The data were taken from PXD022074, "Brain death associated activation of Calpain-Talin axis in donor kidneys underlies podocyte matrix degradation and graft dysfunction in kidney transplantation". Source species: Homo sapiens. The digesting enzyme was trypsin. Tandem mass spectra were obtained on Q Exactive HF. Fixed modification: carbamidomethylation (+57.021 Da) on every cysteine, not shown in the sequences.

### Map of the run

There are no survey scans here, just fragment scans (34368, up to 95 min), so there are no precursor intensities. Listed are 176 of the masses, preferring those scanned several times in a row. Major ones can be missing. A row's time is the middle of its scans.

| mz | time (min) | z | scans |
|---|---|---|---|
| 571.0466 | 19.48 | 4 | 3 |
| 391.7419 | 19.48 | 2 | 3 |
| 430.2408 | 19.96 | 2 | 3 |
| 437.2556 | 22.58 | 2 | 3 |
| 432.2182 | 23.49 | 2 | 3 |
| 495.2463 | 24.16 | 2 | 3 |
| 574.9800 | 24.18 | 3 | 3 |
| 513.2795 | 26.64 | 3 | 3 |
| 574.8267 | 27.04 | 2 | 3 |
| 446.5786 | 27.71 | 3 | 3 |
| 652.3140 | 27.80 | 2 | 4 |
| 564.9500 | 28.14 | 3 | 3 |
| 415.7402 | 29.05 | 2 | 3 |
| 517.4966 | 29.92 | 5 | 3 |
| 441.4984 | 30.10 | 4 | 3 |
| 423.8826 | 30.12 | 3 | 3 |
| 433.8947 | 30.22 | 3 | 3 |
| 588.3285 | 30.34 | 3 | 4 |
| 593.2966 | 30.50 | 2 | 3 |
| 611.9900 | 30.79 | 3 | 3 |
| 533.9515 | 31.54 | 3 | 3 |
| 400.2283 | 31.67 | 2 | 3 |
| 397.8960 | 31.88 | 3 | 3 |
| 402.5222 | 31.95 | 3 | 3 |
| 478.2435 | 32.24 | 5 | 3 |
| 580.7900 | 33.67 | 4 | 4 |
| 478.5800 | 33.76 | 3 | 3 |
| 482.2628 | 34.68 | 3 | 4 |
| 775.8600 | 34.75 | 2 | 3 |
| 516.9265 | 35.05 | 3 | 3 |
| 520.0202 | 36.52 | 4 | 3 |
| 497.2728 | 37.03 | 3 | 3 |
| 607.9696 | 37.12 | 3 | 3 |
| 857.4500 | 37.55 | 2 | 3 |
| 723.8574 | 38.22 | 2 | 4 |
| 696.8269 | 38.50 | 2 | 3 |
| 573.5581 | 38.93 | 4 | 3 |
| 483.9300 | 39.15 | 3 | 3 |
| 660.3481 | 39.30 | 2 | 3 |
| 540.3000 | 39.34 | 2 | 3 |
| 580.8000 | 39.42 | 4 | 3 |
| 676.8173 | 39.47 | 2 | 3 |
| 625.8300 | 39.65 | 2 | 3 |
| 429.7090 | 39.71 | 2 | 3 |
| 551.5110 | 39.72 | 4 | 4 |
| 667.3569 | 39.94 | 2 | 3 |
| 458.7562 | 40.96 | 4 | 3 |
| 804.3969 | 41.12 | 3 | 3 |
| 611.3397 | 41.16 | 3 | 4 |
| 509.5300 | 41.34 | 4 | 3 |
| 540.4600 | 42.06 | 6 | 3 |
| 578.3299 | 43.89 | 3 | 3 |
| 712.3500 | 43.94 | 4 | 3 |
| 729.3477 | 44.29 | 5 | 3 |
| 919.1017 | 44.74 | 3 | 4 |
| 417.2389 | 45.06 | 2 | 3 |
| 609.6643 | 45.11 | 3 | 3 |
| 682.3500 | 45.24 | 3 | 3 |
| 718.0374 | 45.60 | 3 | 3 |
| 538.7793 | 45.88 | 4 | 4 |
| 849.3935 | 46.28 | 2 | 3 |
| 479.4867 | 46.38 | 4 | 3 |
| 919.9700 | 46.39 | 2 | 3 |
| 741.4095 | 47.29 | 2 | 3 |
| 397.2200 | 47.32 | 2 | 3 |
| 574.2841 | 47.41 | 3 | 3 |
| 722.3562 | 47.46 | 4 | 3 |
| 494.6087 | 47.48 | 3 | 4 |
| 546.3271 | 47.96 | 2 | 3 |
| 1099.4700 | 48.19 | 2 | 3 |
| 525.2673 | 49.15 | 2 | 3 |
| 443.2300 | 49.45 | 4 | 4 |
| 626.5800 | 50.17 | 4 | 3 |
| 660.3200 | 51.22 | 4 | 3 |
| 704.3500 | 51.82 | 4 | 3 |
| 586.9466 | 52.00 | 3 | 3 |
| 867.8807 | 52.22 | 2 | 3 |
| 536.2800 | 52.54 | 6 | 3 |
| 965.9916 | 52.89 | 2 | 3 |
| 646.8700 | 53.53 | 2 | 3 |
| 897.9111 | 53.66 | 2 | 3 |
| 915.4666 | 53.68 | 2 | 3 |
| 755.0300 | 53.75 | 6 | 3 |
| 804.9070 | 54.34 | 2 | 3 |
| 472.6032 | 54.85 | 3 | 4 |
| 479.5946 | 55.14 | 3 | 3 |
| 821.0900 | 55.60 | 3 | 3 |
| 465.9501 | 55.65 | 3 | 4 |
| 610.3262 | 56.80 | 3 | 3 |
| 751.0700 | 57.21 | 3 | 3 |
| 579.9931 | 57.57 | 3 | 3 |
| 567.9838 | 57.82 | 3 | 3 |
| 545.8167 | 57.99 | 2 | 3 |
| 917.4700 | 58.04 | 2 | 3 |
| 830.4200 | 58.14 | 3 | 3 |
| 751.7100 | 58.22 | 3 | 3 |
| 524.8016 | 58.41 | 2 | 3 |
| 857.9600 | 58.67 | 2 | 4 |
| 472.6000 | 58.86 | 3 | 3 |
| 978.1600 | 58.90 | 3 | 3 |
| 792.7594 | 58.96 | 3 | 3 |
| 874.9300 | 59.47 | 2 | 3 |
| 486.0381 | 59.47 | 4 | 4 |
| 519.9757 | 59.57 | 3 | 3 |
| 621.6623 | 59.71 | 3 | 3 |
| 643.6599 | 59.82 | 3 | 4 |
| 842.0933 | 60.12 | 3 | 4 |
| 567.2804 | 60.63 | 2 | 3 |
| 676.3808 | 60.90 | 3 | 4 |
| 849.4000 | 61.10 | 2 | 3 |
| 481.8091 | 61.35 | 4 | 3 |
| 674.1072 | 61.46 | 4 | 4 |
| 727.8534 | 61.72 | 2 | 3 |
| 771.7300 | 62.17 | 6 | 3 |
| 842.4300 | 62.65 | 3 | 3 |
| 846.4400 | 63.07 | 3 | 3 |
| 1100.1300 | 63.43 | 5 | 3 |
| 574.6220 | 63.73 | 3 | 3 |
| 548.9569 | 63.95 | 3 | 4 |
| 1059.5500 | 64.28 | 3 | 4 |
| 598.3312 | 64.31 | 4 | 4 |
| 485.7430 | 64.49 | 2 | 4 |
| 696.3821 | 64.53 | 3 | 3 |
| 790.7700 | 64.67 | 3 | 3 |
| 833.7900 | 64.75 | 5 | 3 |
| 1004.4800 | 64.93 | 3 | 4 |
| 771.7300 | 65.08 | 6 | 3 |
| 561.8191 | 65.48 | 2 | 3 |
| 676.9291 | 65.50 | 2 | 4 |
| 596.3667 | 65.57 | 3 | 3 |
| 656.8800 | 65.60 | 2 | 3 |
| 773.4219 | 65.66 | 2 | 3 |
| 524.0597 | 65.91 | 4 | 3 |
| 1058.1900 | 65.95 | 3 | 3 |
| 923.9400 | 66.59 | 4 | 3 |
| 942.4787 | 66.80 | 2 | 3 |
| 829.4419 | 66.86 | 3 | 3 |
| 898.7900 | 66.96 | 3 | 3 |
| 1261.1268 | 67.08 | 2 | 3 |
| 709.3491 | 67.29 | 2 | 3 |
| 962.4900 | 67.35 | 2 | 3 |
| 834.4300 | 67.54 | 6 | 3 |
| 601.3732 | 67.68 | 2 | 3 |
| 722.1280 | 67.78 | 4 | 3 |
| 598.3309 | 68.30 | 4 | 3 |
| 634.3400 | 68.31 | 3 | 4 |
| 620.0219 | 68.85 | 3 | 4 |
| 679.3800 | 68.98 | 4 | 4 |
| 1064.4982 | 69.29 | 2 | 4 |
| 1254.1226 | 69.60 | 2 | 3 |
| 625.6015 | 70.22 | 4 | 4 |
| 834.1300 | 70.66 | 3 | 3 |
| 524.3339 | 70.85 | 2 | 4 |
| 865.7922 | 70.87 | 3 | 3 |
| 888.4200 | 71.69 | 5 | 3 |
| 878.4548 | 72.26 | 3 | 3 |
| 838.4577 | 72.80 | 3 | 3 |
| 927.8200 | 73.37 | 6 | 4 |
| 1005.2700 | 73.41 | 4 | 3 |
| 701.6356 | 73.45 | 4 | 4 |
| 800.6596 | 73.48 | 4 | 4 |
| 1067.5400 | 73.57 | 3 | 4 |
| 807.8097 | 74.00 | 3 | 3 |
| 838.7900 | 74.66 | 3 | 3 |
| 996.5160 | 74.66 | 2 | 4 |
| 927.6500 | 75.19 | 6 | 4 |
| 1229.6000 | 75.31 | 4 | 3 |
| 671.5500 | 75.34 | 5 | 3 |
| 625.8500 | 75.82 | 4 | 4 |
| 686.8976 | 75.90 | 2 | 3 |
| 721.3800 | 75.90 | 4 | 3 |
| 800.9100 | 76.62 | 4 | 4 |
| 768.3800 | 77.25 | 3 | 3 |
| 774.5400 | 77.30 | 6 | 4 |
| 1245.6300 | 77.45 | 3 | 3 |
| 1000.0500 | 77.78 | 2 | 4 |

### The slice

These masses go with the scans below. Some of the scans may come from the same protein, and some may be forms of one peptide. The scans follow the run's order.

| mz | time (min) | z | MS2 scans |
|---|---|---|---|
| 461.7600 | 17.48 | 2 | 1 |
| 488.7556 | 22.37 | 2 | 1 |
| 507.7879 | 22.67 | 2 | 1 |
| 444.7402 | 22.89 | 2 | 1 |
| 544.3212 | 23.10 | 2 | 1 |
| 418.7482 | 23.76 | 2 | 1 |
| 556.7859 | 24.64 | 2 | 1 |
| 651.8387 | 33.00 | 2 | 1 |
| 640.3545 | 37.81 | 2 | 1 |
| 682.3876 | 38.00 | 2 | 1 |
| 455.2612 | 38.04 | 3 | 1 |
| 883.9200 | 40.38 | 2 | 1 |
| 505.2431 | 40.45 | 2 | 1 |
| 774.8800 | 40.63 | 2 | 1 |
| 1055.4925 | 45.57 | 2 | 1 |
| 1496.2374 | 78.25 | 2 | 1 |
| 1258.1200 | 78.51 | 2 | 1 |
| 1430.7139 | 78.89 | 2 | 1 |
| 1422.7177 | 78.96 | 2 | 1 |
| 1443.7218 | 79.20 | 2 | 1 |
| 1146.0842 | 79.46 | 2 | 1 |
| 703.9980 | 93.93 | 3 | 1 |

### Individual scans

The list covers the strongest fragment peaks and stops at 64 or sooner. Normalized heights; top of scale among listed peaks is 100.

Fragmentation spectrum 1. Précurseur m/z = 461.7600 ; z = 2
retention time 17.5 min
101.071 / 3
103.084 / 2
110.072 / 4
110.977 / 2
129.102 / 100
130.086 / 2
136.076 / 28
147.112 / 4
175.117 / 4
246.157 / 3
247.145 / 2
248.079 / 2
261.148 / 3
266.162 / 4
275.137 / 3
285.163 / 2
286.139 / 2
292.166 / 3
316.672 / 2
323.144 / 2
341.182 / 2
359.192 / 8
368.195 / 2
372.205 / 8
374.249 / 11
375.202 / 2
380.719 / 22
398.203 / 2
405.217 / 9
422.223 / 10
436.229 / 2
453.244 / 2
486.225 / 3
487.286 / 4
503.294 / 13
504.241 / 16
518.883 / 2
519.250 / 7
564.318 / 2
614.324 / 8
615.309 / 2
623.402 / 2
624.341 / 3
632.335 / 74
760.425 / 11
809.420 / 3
ID: IGQHKPDK
Estimated confidence: 90%
From: Acyl-CoA synthetase short-chain family member 3, mitochondrial (ACSS3, Q9H6R3)
Fragment ions:
147.112: y1+
359.192: y3+
487.286: y4+
624.341: y5+
809.420: y7+
405.217: y7++
436.229: b4+
564.318: b5+
129.102: y1-H2O+
130.086: y1-NH3+
341.182: y3-H2O+
368.195: y6-NH3++
453.244: precursor-NH3++
101.071: imm(Q)
110.072: imm(H)

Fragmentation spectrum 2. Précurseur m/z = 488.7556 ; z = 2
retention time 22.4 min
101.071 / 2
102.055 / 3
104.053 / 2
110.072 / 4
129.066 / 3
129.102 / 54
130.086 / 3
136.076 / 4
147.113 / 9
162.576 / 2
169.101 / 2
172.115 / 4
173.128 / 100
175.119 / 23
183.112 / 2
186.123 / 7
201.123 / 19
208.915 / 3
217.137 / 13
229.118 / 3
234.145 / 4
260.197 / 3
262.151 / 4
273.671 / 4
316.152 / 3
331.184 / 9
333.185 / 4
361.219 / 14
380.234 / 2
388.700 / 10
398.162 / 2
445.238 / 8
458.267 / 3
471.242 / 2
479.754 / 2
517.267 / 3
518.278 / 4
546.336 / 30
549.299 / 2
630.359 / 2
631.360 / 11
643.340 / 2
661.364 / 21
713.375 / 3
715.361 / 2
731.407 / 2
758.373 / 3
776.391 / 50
ID: SLDDGKVSR
Estimated confidence: 99%
From: SEC23-interacting protein (SEC23IP, Q9Y6Y8)
Fragment ions:
175.119: y1+
262.151: y2+
361.219: y3+
546.336: y5+
273.671: y5++
661.364: y6+
331.184: y6++
776.391: y7+
388.700: y7++
445.238: y8++
201.123: b2+
316.152: b3+
715.361: b7+
758.373: y7-H2O+
183.112: b2-H2O+
173.128: a2+
479.754: precursor-H2O++
186.123: internal GK
229.118: internal LD

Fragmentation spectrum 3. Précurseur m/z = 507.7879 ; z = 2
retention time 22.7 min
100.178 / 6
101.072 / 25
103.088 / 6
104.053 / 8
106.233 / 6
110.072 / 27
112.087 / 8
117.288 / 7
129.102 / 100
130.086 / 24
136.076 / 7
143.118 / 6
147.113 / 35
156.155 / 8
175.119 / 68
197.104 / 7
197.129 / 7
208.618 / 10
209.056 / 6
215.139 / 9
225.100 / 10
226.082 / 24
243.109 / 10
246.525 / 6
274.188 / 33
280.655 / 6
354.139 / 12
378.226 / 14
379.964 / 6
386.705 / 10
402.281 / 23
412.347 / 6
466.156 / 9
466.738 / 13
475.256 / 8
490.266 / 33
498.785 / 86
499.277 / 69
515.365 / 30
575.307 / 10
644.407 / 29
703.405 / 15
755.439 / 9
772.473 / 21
ID: QNQELKVR
Estimated confidence: 99%
From: Complement C3 (C3, P01024)
Fragment ions:
175.119: y1+
274.188: y2+
402.281: y3+
515.365: y4+
644.407: y5+
772.473: y6+
243.109: b2+
755.439: y6-NH3+
378.226: y6-NH3++
225.100: b2-H2O+
226.082: b2-NH3+
354.139: b3-NH3+
101.072: a1+
498.785: precursor-H2O++
499.277: precursor-NH3++
112.087: imm(R-NH3)

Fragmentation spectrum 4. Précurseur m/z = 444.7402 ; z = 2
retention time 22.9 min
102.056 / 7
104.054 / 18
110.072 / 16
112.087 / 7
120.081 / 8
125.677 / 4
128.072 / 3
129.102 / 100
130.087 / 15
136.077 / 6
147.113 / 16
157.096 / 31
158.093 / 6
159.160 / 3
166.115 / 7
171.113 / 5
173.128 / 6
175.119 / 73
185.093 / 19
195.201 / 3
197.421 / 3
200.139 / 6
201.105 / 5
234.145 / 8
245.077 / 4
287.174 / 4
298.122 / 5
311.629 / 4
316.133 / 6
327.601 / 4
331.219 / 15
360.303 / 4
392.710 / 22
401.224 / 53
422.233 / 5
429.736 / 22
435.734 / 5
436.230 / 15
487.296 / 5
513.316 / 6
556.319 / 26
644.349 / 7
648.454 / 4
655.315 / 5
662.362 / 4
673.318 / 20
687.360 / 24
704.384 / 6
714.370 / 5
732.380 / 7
ID: SPMLERR
Estimated confidence: 90%
From: Synaptopodin (SYNPO, Q8N3V7)
Fragment ions:
175.119: y1+
331.219: y2+
287.174: y4++
704.384: y5+
401.224: y6++
185.093: b2+
316.133: b3+
714.370: b6+
158.093: y1-NH3+
556.319: y4-NH3+
687.360: y5-NH3+
392.710: y6-NH3++
298.122: b3-H2O+
157.096: a2+
435.734: precursor-H2O++
436.230: precursor-NH3++
102.056: imm(E)
104.054: imm(M)
112.087: imm(R-NH3)

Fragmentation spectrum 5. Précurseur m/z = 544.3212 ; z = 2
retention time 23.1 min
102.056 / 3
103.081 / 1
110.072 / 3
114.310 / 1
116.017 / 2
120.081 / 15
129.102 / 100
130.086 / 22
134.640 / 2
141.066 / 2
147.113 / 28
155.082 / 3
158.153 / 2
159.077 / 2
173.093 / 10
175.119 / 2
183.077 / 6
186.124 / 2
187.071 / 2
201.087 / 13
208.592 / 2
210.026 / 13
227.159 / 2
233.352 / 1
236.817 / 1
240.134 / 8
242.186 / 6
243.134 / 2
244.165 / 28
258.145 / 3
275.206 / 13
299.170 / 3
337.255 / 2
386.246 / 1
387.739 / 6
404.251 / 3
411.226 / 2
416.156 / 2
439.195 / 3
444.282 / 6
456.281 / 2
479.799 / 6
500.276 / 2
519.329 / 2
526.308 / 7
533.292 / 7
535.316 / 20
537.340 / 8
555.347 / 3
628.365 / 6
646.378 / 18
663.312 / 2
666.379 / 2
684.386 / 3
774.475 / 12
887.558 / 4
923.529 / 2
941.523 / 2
ID: EALKLEEKK
Estimated confidence: 99%
From: Complement C3 (C3, P01024)
Fragment ions:
147.113: y1+
275.206: y2+
404.251: y3+
533.292: y4+
646.378: y5+
774.475: y6+
387.739: y6++
887.558: y7+
444.282: y7++
479.799: y8++
201.087: b2+
555.347: b5+
684.386: b6+
941.523: b8+
129.102: y1-H2O+
130.086: y1-NH3+
386.246: y3-H2O+
258.145: y4-H2O++
628.365: y5-H2O+
183.077: b2-H2O+
537.340: b5-H2O+
666.379: b6-H2O+
923.529: b8-H2O+
102.056: a1+
173.093: a2+
535.316: precursor-H2O++
242.186: internal LK
243.134: internal LE

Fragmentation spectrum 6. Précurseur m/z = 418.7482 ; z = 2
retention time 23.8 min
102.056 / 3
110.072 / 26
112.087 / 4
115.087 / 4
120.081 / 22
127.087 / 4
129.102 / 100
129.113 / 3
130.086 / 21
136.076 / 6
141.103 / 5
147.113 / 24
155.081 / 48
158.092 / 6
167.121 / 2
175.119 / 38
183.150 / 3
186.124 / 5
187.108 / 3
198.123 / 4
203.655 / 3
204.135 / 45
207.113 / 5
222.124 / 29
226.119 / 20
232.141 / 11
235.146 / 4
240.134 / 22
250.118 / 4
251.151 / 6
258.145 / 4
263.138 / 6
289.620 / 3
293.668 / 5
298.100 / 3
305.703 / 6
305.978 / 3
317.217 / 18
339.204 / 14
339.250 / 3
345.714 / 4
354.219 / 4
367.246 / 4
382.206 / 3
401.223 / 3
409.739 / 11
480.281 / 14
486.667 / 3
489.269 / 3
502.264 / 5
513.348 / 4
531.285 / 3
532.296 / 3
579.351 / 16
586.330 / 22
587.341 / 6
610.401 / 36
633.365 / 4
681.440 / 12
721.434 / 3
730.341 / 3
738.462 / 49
ID: EKVYIGK
Estimated confidence: 99%
From: Exportin-1 (XPO1, O14980)
Fragment ions:
147.113: y1+
204.135: y2+
317.217: y3+
480.281: y4+
579.351: y5+
258.145: b2+
633.365: b5+
129.102: y1-H2O+
130.086: y1-NH3+
186.124: y2-H2O+
187.108: y2-NH3+
345.714: y6-NH3++
240.134: b2-H2O+
339.204: b3-H2O+
502.264: b4-H2O+
102.056: a1+
409.739: precursor-H2O++
136.076: imm(Y)

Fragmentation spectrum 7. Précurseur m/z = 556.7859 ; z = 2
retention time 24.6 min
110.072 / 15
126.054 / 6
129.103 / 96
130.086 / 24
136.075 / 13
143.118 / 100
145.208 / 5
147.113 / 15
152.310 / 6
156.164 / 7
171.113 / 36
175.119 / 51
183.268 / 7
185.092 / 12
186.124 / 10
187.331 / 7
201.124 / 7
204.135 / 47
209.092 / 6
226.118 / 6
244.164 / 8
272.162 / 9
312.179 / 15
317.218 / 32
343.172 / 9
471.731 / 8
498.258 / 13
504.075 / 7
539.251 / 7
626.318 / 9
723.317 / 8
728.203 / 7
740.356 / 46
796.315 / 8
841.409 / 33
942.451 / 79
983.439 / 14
ID: AVTTNQWHR
Estimated confidence: 99%
From: SEC23-interacting protein (SEC23IP, Q9Y6Y8)
Fragment ions:
175.119: y1+
312.179: y2+
498.258: y3+
626.318: y4+
740.356: y5+
841.409: y6+
942.451: y7+
471.731: y7++
171.113: b2+
272.162: b3+
143.118: a2+
244.164: a3+
201.124: internal VT
110.072: imm(H)

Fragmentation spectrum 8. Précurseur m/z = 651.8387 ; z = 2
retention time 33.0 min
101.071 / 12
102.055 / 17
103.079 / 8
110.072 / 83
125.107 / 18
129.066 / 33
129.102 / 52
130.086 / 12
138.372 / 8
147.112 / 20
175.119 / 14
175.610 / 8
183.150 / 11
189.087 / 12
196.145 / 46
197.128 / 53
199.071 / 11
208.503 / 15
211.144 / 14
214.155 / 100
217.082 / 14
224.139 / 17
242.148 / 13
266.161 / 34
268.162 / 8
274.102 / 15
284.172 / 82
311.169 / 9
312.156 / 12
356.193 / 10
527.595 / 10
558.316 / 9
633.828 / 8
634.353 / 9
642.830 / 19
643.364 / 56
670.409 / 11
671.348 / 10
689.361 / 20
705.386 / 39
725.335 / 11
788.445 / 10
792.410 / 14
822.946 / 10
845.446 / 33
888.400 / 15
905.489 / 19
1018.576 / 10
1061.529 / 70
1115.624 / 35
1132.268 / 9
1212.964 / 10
ID: QISEGVEYIHK
Estimated confidence: 99%
From: Myosin light chain kinase, smooth muscle (MYLK, Q15746)
Fragment ions:
147.112: y1+
284.172: y2+
689.361: y5+
788.445: y6+
845.446: y7+
1061.529: y9+
242.148: b2+
129.102: y1-H2O+
130.086: y1-NH3+
266.161: y2-H2O+
671.348: y5-H2O+
224.139: b2-H2O+
311.169: b3-H2O+
312.156: b3-NH3+
725.335: b7-H2O+
888.400: b8-H2O+
101.071: a1+
214.155: a2+
642.830: precursor-H2O++
189.087: internal SE-CO
199.071: internal SE-H2O
217.082: internal SE
274.102: internal SEG
102.055: imm(E)
110.072: imm(H)

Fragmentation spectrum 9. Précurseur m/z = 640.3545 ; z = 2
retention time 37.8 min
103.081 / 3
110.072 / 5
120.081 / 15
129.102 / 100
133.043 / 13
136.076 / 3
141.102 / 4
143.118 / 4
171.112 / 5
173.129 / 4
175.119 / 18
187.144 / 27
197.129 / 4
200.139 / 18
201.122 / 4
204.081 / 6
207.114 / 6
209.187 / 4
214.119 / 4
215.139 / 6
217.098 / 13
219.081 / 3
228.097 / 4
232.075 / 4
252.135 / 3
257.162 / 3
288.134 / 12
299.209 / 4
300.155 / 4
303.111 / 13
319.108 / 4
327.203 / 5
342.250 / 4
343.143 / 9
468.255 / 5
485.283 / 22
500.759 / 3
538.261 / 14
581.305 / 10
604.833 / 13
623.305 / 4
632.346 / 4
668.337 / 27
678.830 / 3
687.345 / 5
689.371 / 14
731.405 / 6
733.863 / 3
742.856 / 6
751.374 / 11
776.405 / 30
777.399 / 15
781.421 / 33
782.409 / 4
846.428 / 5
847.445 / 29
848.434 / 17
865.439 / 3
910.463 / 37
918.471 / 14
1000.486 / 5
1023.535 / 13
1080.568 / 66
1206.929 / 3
ID: AKGLEISGTFTR
Estimated confidence: 99%
From: AP-1 complex subunit beta-1 (AP1B1, Q10567)
Fragment ions:
175.119: y1+
581.305: y5+
668.337: y6+
781.421: y7+
910.463: y8+
1080.568: y10+
604.833: y11++
200.139: b2+
257.162: b3+
299.209: internal KGL
300.155: internal GLE
120.081: imm(F)

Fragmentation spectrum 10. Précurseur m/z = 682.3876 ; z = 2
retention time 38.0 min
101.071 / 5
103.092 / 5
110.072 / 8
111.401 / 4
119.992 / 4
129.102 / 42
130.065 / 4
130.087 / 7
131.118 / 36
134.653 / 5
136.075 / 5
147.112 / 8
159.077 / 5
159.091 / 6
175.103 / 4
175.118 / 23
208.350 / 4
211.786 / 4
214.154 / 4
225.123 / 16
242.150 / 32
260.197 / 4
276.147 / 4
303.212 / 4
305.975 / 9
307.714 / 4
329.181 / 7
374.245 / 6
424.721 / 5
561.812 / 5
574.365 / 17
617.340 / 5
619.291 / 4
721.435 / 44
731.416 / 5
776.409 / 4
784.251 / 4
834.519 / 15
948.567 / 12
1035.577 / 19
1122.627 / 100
ID: LQSSNIFTVAKR
Estimated confidence: 99%
From: AP-1 complex subunit beta-1 (AP1B1, Q10567)
Fragment ions:
175.118: y1+
303.212: y2+
374.245: y3+
574.365: y5+
721.435: y6+
834.519: y7+
948.567: y8+
1035.577: y9+
1122.627: y10+
561.812: y10++
242.150: b2+
329.181: b3+
617.340: y11-NH3++
225.123: b2-NH3+
214.154: a2+
101.071: imm(Q)

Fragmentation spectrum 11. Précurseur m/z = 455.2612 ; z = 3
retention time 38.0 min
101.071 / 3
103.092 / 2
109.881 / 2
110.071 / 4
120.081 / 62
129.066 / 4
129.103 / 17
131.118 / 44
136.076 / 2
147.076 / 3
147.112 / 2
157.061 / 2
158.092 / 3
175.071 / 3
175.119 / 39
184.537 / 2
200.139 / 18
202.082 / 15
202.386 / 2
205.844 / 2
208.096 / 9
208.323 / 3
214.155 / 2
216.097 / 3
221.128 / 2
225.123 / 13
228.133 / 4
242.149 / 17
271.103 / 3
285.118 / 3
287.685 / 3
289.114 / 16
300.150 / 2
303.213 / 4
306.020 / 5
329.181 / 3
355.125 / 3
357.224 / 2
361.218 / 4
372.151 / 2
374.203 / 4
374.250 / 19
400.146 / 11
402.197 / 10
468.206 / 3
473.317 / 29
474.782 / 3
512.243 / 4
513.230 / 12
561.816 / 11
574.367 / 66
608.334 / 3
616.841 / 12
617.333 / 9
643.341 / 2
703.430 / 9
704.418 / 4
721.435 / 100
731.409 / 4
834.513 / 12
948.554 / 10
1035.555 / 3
The same neutral mass as scan 10, at another charge and at about the same time. Shared peaks include that scan's y1+, y2+, y3+, y5+, y6+, y7+, y8+ and y10++.
ID: LQSSNIFTVAKR
Estimated confidence: 99%
From: AP-1 complex subunit beta-1 (AP1B1, Q10567)
Fragment ions:
175.119: y1+
303.213: y2+
374.250: y3+
473.317: y4+
574.367: y5+
287.685: y5++
721.435: y6+
361.218: y6++
834.513: y7+
948.554: y8+
474.782: y8++
561.816: y10++
242.149: b2+
329.181: b3+
643.341: b6+
158.092: y1-NH3+
357.224: y3-NH3+
703.430: y6-H2O+
616.841: y11-H2O++
617.333: y11-NH3++
225.123: b2-NH3+
512.243: b5-H2O+
513.230: b5-NH3+
214.155: a2+
147.076: internal SS-CO
157.061: internal SS-H2O
175.071: internal SS
200.139: internal AK
202.082: internal SN
216.097: internal QS
228.133: internal NI
271.103: internal SSN-H2O
289.114: internal SSN
402.197: internal SSNI
101.071: imm(Q)
120.081: imm(F)

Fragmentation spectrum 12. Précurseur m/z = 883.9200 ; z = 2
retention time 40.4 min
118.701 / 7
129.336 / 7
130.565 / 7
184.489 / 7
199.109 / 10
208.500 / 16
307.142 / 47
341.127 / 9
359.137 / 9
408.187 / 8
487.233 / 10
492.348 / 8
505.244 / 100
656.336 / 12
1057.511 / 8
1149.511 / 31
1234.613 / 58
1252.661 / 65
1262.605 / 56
ID: GVDRIDENYSLPTCK
Estimated confidence: 90%
From: SEC23-interacting protein (SEC23IP, Q9Y6Y8)
Fragment ions:
307.142: y2+
408.187: y3+
505.244: y4+
656.336: b6+
1149.511: b10+
1262.605: b11+
487.233: y4-H2O+
199.109: internal PT
341.127: internal PTC-H2O
359.137: internal PTC

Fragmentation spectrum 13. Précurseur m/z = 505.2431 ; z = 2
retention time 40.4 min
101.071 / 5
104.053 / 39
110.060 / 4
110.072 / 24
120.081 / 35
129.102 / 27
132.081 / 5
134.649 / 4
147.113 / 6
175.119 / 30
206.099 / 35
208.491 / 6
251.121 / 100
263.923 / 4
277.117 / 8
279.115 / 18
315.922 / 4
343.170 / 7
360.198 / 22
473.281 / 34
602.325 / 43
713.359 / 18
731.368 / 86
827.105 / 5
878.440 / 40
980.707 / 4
ID: MFEELGQR
Estimated confidence: 99%
From: Heat shock protein 105 kDa (HSPH1, Q92598)
Fragment ions:
175.119: y1+
360.198: y3+
473.281: y4+
602.325: y5+
731.368: y6+
878.440: y7+
279.115: b2+
343.170: y3-NH3+
713.359: y6-H2O+
251.121: a2+
277.117: internal FE
101.071: imm(Q)
104.053: imm(M)
120.081: imm(F)

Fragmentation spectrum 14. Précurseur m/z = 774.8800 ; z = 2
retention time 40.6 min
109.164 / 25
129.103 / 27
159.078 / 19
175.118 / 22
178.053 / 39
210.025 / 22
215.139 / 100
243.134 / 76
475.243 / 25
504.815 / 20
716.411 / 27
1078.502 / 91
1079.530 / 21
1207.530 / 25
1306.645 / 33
ID: EIVESCDLKNWR
Estimated confidence: 99%
From: Protein transport protein Sec31A (SEC31A, O94979)
Fragment ions:
175.118: y1+
475.243: y3+
716.411: y5+
1078.502: y8+
1207.530: y9+
1306.645: y10+
243.134: b2+
215.139: a2+

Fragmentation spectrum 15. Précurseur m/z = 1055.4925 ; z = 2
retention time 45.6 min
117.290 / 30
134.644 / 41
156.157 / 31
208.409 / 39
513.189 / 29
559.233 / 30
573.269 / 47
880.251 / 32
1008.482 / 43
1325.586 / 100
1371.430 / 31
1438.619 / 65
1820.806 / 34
ID: EAVCIVLSDDTCSDEKIR
Estimated confidence: 60%
From: Transitional endoplasmic reticulum ATPase (VCP, P55072), if the peptide is right
Fragment ions:
1008.482: y8+
1325.586: y11+
1438.619: y12+
573.269: b5+

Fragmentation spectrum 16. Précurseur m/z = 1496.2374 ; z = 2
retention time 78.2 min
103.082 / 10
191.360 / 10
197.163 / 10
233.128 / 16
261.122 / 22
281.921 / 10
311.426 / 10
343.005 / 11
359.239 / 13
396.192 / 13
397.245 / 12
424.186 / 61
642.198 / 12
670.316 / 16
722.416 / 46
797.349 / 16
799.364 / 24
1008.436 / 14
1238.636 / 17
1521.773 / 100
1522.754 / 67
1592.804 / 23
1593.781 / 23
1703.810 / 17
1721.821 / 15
ID: LMEPYYFVEVQAPADCVSAVYTVLAR
Estimated confidence: 60%
From: 116 kDa U5 small nuclear ribonucleoprotein component (EFTUD2, Q15029), if the peptide is right
Fragment ions:
359.239: y3+
722.416: y6+
1238.636: y11+
1521.773: y14+
1592.804: y15+
797.349: b6+
424.186: internal PYY
670.316: internal PYYFV
799.364: internal PYYFVE

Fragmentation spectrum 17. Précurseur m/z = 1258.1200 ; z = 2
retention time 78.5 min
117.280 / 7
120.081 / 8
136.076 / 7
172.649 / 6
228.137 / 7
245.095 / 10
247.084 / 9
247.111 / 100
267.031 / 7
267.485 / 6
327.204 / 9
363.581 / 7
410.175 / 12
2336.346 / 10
ID: FFDDPM[Oxidation]LLELAKQDVVLNYPM at M+1
Estimated confidence: 45%
Not ruled out: FFDDP[Oxidation]MLLELAKQDVVLNYPM at M+1, probability 5%
The fragments leave the site open.
From: 116 kDa U5 small nuclear ribonucleoprotein component (EFTUD2, Q15029), if the peptide is right
Fragment ions for the first candidate:
247.111: y2+
410.175: b3+
245.095: internal PM[Oxidation]
327.204: internal VLN
120.081: imm(F)
136.076: imm(Y)

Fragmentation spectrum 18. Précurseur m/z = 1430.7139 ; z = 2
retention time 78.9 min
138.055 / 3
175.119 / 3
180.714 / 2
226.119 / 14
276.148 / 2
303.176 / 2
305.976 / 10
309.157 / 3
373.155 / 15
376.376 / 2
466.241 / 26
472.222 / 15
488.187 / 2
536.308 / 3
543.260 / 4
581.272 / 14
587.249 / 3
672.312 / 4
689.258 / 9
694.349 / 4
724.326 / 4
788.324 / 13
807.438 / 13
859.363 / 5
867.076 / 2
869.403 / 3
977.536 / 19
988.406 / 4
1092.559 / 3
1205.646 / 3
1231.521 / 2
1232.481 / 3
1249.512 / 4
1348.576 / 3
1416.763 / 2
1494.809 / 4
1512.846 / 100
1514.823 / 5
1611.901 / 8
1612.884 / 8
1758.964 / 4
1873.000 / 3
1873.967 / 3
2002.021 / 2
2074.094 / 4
ID: SNDPQM[Oxidation]VAENFVPPLLDAVLIDYQR
Estimated confidence: 99%
From: Exportin-1 (XPO1, O14980)
Fragment ions:
175.119: y1+
303.176: y2+
466.241: y3+
581.272: y4+
694.349: y5+
807.438: y6+
977.536: y8+
1092.559: y9+
1205.646: y10+
1512.846: y13+
1611.901: y14+
1758.964: y15+
1873.000: y16+
689.258: b6+
788.324: b7+
859.363: b8+
988.406: b9+
1249.512: b11+
1348.576: b12+
1494.809: y13-H2O+
724.326: b7-CH4SO+
1231.521: b11-H2O+
1232.481: b11-NH3+
226.119: internal PQ
373.155: internal PQM[Oxidation]
472.222: internal PQM[Oxidation]V
536.308: internal PPLLD
543.260: internal PQM[Oxidation]VA

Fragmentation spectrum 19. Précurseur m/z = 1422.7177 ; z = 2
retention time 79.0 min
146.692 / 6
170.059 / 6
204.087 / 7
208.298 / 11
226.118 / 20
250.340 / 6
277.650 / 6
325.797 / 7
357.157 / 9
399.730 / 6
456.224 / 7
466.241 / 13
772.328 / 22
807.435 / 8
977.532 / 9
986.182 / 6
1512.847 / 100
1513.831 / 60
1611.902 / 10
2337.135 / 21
Compared with scan 18, this peptide measures about 15.99 Da lighter. Recurring here: that scan's y3+, y6+, y8+, y13+ and y14+. Moved by the same mass: scan 18's b7+ to 772.328.
ID: SNDPQMVAENFVPPLLDAVLIDYQR
Estimated confidence: 90%
From: Exportin-1 (XPO1, O14980)
Fragment ions:
466.241: y3+
807.435: y6+
977.532: y8+
1512.847: y13+
1611.902: y14+
772.328: b7+
226.118: internal PQ
357.157: internal PQM
456.224: internal PQMV

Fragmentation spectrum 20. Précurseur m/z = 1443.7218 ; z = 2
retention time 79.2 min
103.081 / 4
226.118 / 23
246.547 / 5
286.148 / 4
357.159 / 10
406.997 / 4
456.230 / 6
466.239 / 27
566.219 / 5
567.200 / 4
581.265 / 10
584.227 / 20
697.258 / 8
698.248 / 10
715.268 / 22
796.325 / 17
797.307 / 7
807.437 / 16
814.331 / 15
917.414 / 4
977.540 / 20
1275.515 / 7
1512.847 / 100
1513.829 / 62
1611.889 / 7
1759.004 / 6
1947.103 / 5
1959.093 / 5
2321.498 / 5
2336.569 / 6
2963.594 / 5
ID: [Acetyl]-SNDPQMVAENFVPPLLDAVLIDYQR
Estimated confidence: 30%
From: Exportin-1 (XPO1, O14980), if the peptide is right
Fragment ions:
466.239: y3+
581.265: y4+
807.437: y6+
977.540: y8+
1512.847: y13+
1611.889: y14+
1759.004: y15+
584.227: b5+
715.268: b6+
814.331: b7+
1275.515: b11+
286.148: y2-NH3+
566.219: b5-H2O+
567.200: b5-NH3+
697.258: b6-H2O+
698.248: b6-NH3+
796.325: b7-H2O+
797.307: b7-NH3+
226.118: internal PQ
357.159: internal PQM

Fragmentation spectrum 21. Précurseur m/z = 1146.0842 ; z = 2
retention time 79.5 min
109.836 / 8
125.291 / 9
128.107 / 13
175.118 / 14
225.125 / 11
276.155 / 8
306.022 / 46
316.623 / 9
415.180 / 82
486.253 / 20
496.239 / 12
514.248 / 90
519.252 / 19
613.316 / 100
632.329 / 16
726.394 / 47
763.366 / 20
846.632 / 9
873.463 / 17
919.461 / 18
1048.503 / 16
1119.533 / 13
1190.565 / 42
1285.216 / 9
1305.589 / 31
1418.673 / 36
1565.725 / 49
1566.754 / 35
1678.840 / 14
ID: [Acetyl]-ISDGVVLFIDAAEGVMLNTER
Estimated confidence: 90%
From: 116 kDa U5 small nuclear ribonucleoprotein component (EFTUD2, Q15029)
Fragment ions:
175.118: y1+
519.252: y4+
632.329: y5+
763.366: y6+
919.461: y8+
1048.503: y9+
1119.533: y10+
1190.565: y11+
1305.589: y12+
1418.673: y13+
1565.725: y14+
1678.840: y15+
415.180: b4+
514.248: b5+
613.316: b6+
726.394: b7+
873.463: b8+
225.125: b2-H2O+
496.239: b5-H2O+
128.107: a1+
486.253: a5+

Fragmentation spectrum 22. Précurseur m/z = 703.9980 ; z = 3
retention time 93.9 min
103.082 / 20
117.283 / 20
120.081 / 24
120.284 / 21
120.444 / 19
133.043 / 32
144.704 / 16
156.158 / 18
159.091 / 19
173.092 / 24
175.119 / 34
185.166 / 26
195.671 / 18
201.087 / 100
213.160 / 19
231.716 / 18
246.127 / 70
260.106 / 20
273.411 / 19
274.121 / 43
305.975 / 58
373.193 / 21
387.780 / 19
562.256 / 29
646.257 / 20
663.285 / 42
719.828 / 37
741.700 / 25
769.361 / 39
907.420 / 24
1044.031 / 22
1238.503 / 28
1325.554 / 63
ID: EAVCIVLSDDTCSDEKIR
Estimated confidence: 90%
From: Transitional endoplasmic reticulum ATPase (VCP, P55072)
Fragment ions:
175.119: y1+
562.256: y9++
1325.554: y11+
663.285: y11++
719.828: y12++
769.361: y13++
201.087: b2+
173.092: a2+
373.193: internal VCI
133.043: imm(C(cam))

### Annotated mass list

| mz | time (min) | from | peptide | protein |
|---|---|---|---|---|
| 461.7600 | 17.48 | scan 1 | IGQHKPDK | ACSS3 |
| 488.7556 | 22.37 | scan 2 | SLDDGKVSR | SEC23IP |
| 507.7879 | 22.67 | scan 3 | QNQELKVR | C3 |
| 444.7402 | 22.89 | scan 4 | SPMLERR | SYNPO |
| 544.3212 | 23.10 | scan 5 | EALKLEEKK | C3 |
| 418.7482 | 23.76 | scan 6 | EKVYIGK | XPO1 |
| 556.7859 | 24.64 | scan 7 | AVTTNQWHR | SEC23IP |
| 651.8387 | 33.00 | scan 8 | QISEGVEYIHK | MYLK |
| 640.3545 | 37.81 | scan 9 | AKGLEISGTFTR | AP1B1 |
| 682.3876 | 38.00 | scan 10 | LQSSNIFTVAKR | AP1B1 |
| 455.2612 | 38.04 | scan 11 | LQSSNIFTVAKR | AP1B1 |
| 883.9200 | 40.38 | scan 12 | GVDRIDENYSLPTCK | SEC23IP |
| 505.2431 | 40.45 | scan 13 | MFEELGQR | HSPH1 |
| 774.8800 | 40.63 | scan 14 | EIVESCDLKNWR | SEC31A |
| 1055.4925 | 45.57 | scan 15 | EAVCIVLSDDTCSDEKIR (uncertain) | VCP, if the peptide is right |
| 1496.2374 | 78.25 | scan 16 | LMEPYYFVEVQAPADCVSAVYTVLAR (uncertain) | EFTUD2, if the peptide is right |
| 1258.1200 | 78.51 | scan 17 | FFDDPM[Oxidation]LLELAKQDVVLNYPM at M+1 (only a guess) | EFTUD2, if the peptide is right |
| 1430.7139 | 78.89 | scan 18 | SNDPQM[Oxidation]VAENFVPPLLDAVLIDYQR | XPO1 |
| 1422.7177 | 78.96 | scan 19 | SNDPQMVAENFVPPLLDAVLIDYQR | XPO1 |
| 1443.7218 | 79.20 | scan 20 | [Acetyl]-SNDPQMVAENFVPPLLDAVLIDYQR (only a guess) | XPO1, if the peptide is right |
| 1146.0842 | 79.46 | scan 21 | [Acetyl]-ISDGVVLFIDAAEGVMLNTER | EFTUD2 |
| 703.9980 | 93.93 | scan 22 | EAVCIVLSDDTCSDEKIR | VCP |

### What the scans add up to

- Scans 2, 7 and 12: 3 peptides of SEC23-interacting protein (SEC23IP, Q9Y6Y8). These scans cover residues 373-381, 486-494 and 801-815 of its 1000 residues.
- Scans 3 and 5: 2 peptides of Complement C3 (C3, P01024). These scans cover residues 856-863 and 1592-1600 of its 1663 residues.
- Scans 6, 18 and 19: 2 peptides of Exportin-1 (XPO1, O14980). These scans cover residues 123-129 and 766-790 of its 1071 residues. Scan 20 may belong here too.
- Scans 9, 10 and 11: 2 peptides of AP-1 complex subunit beta-1 (AP1B1, Q10567). These scans cover residues 729-740 and 877-888 of its 949 residues.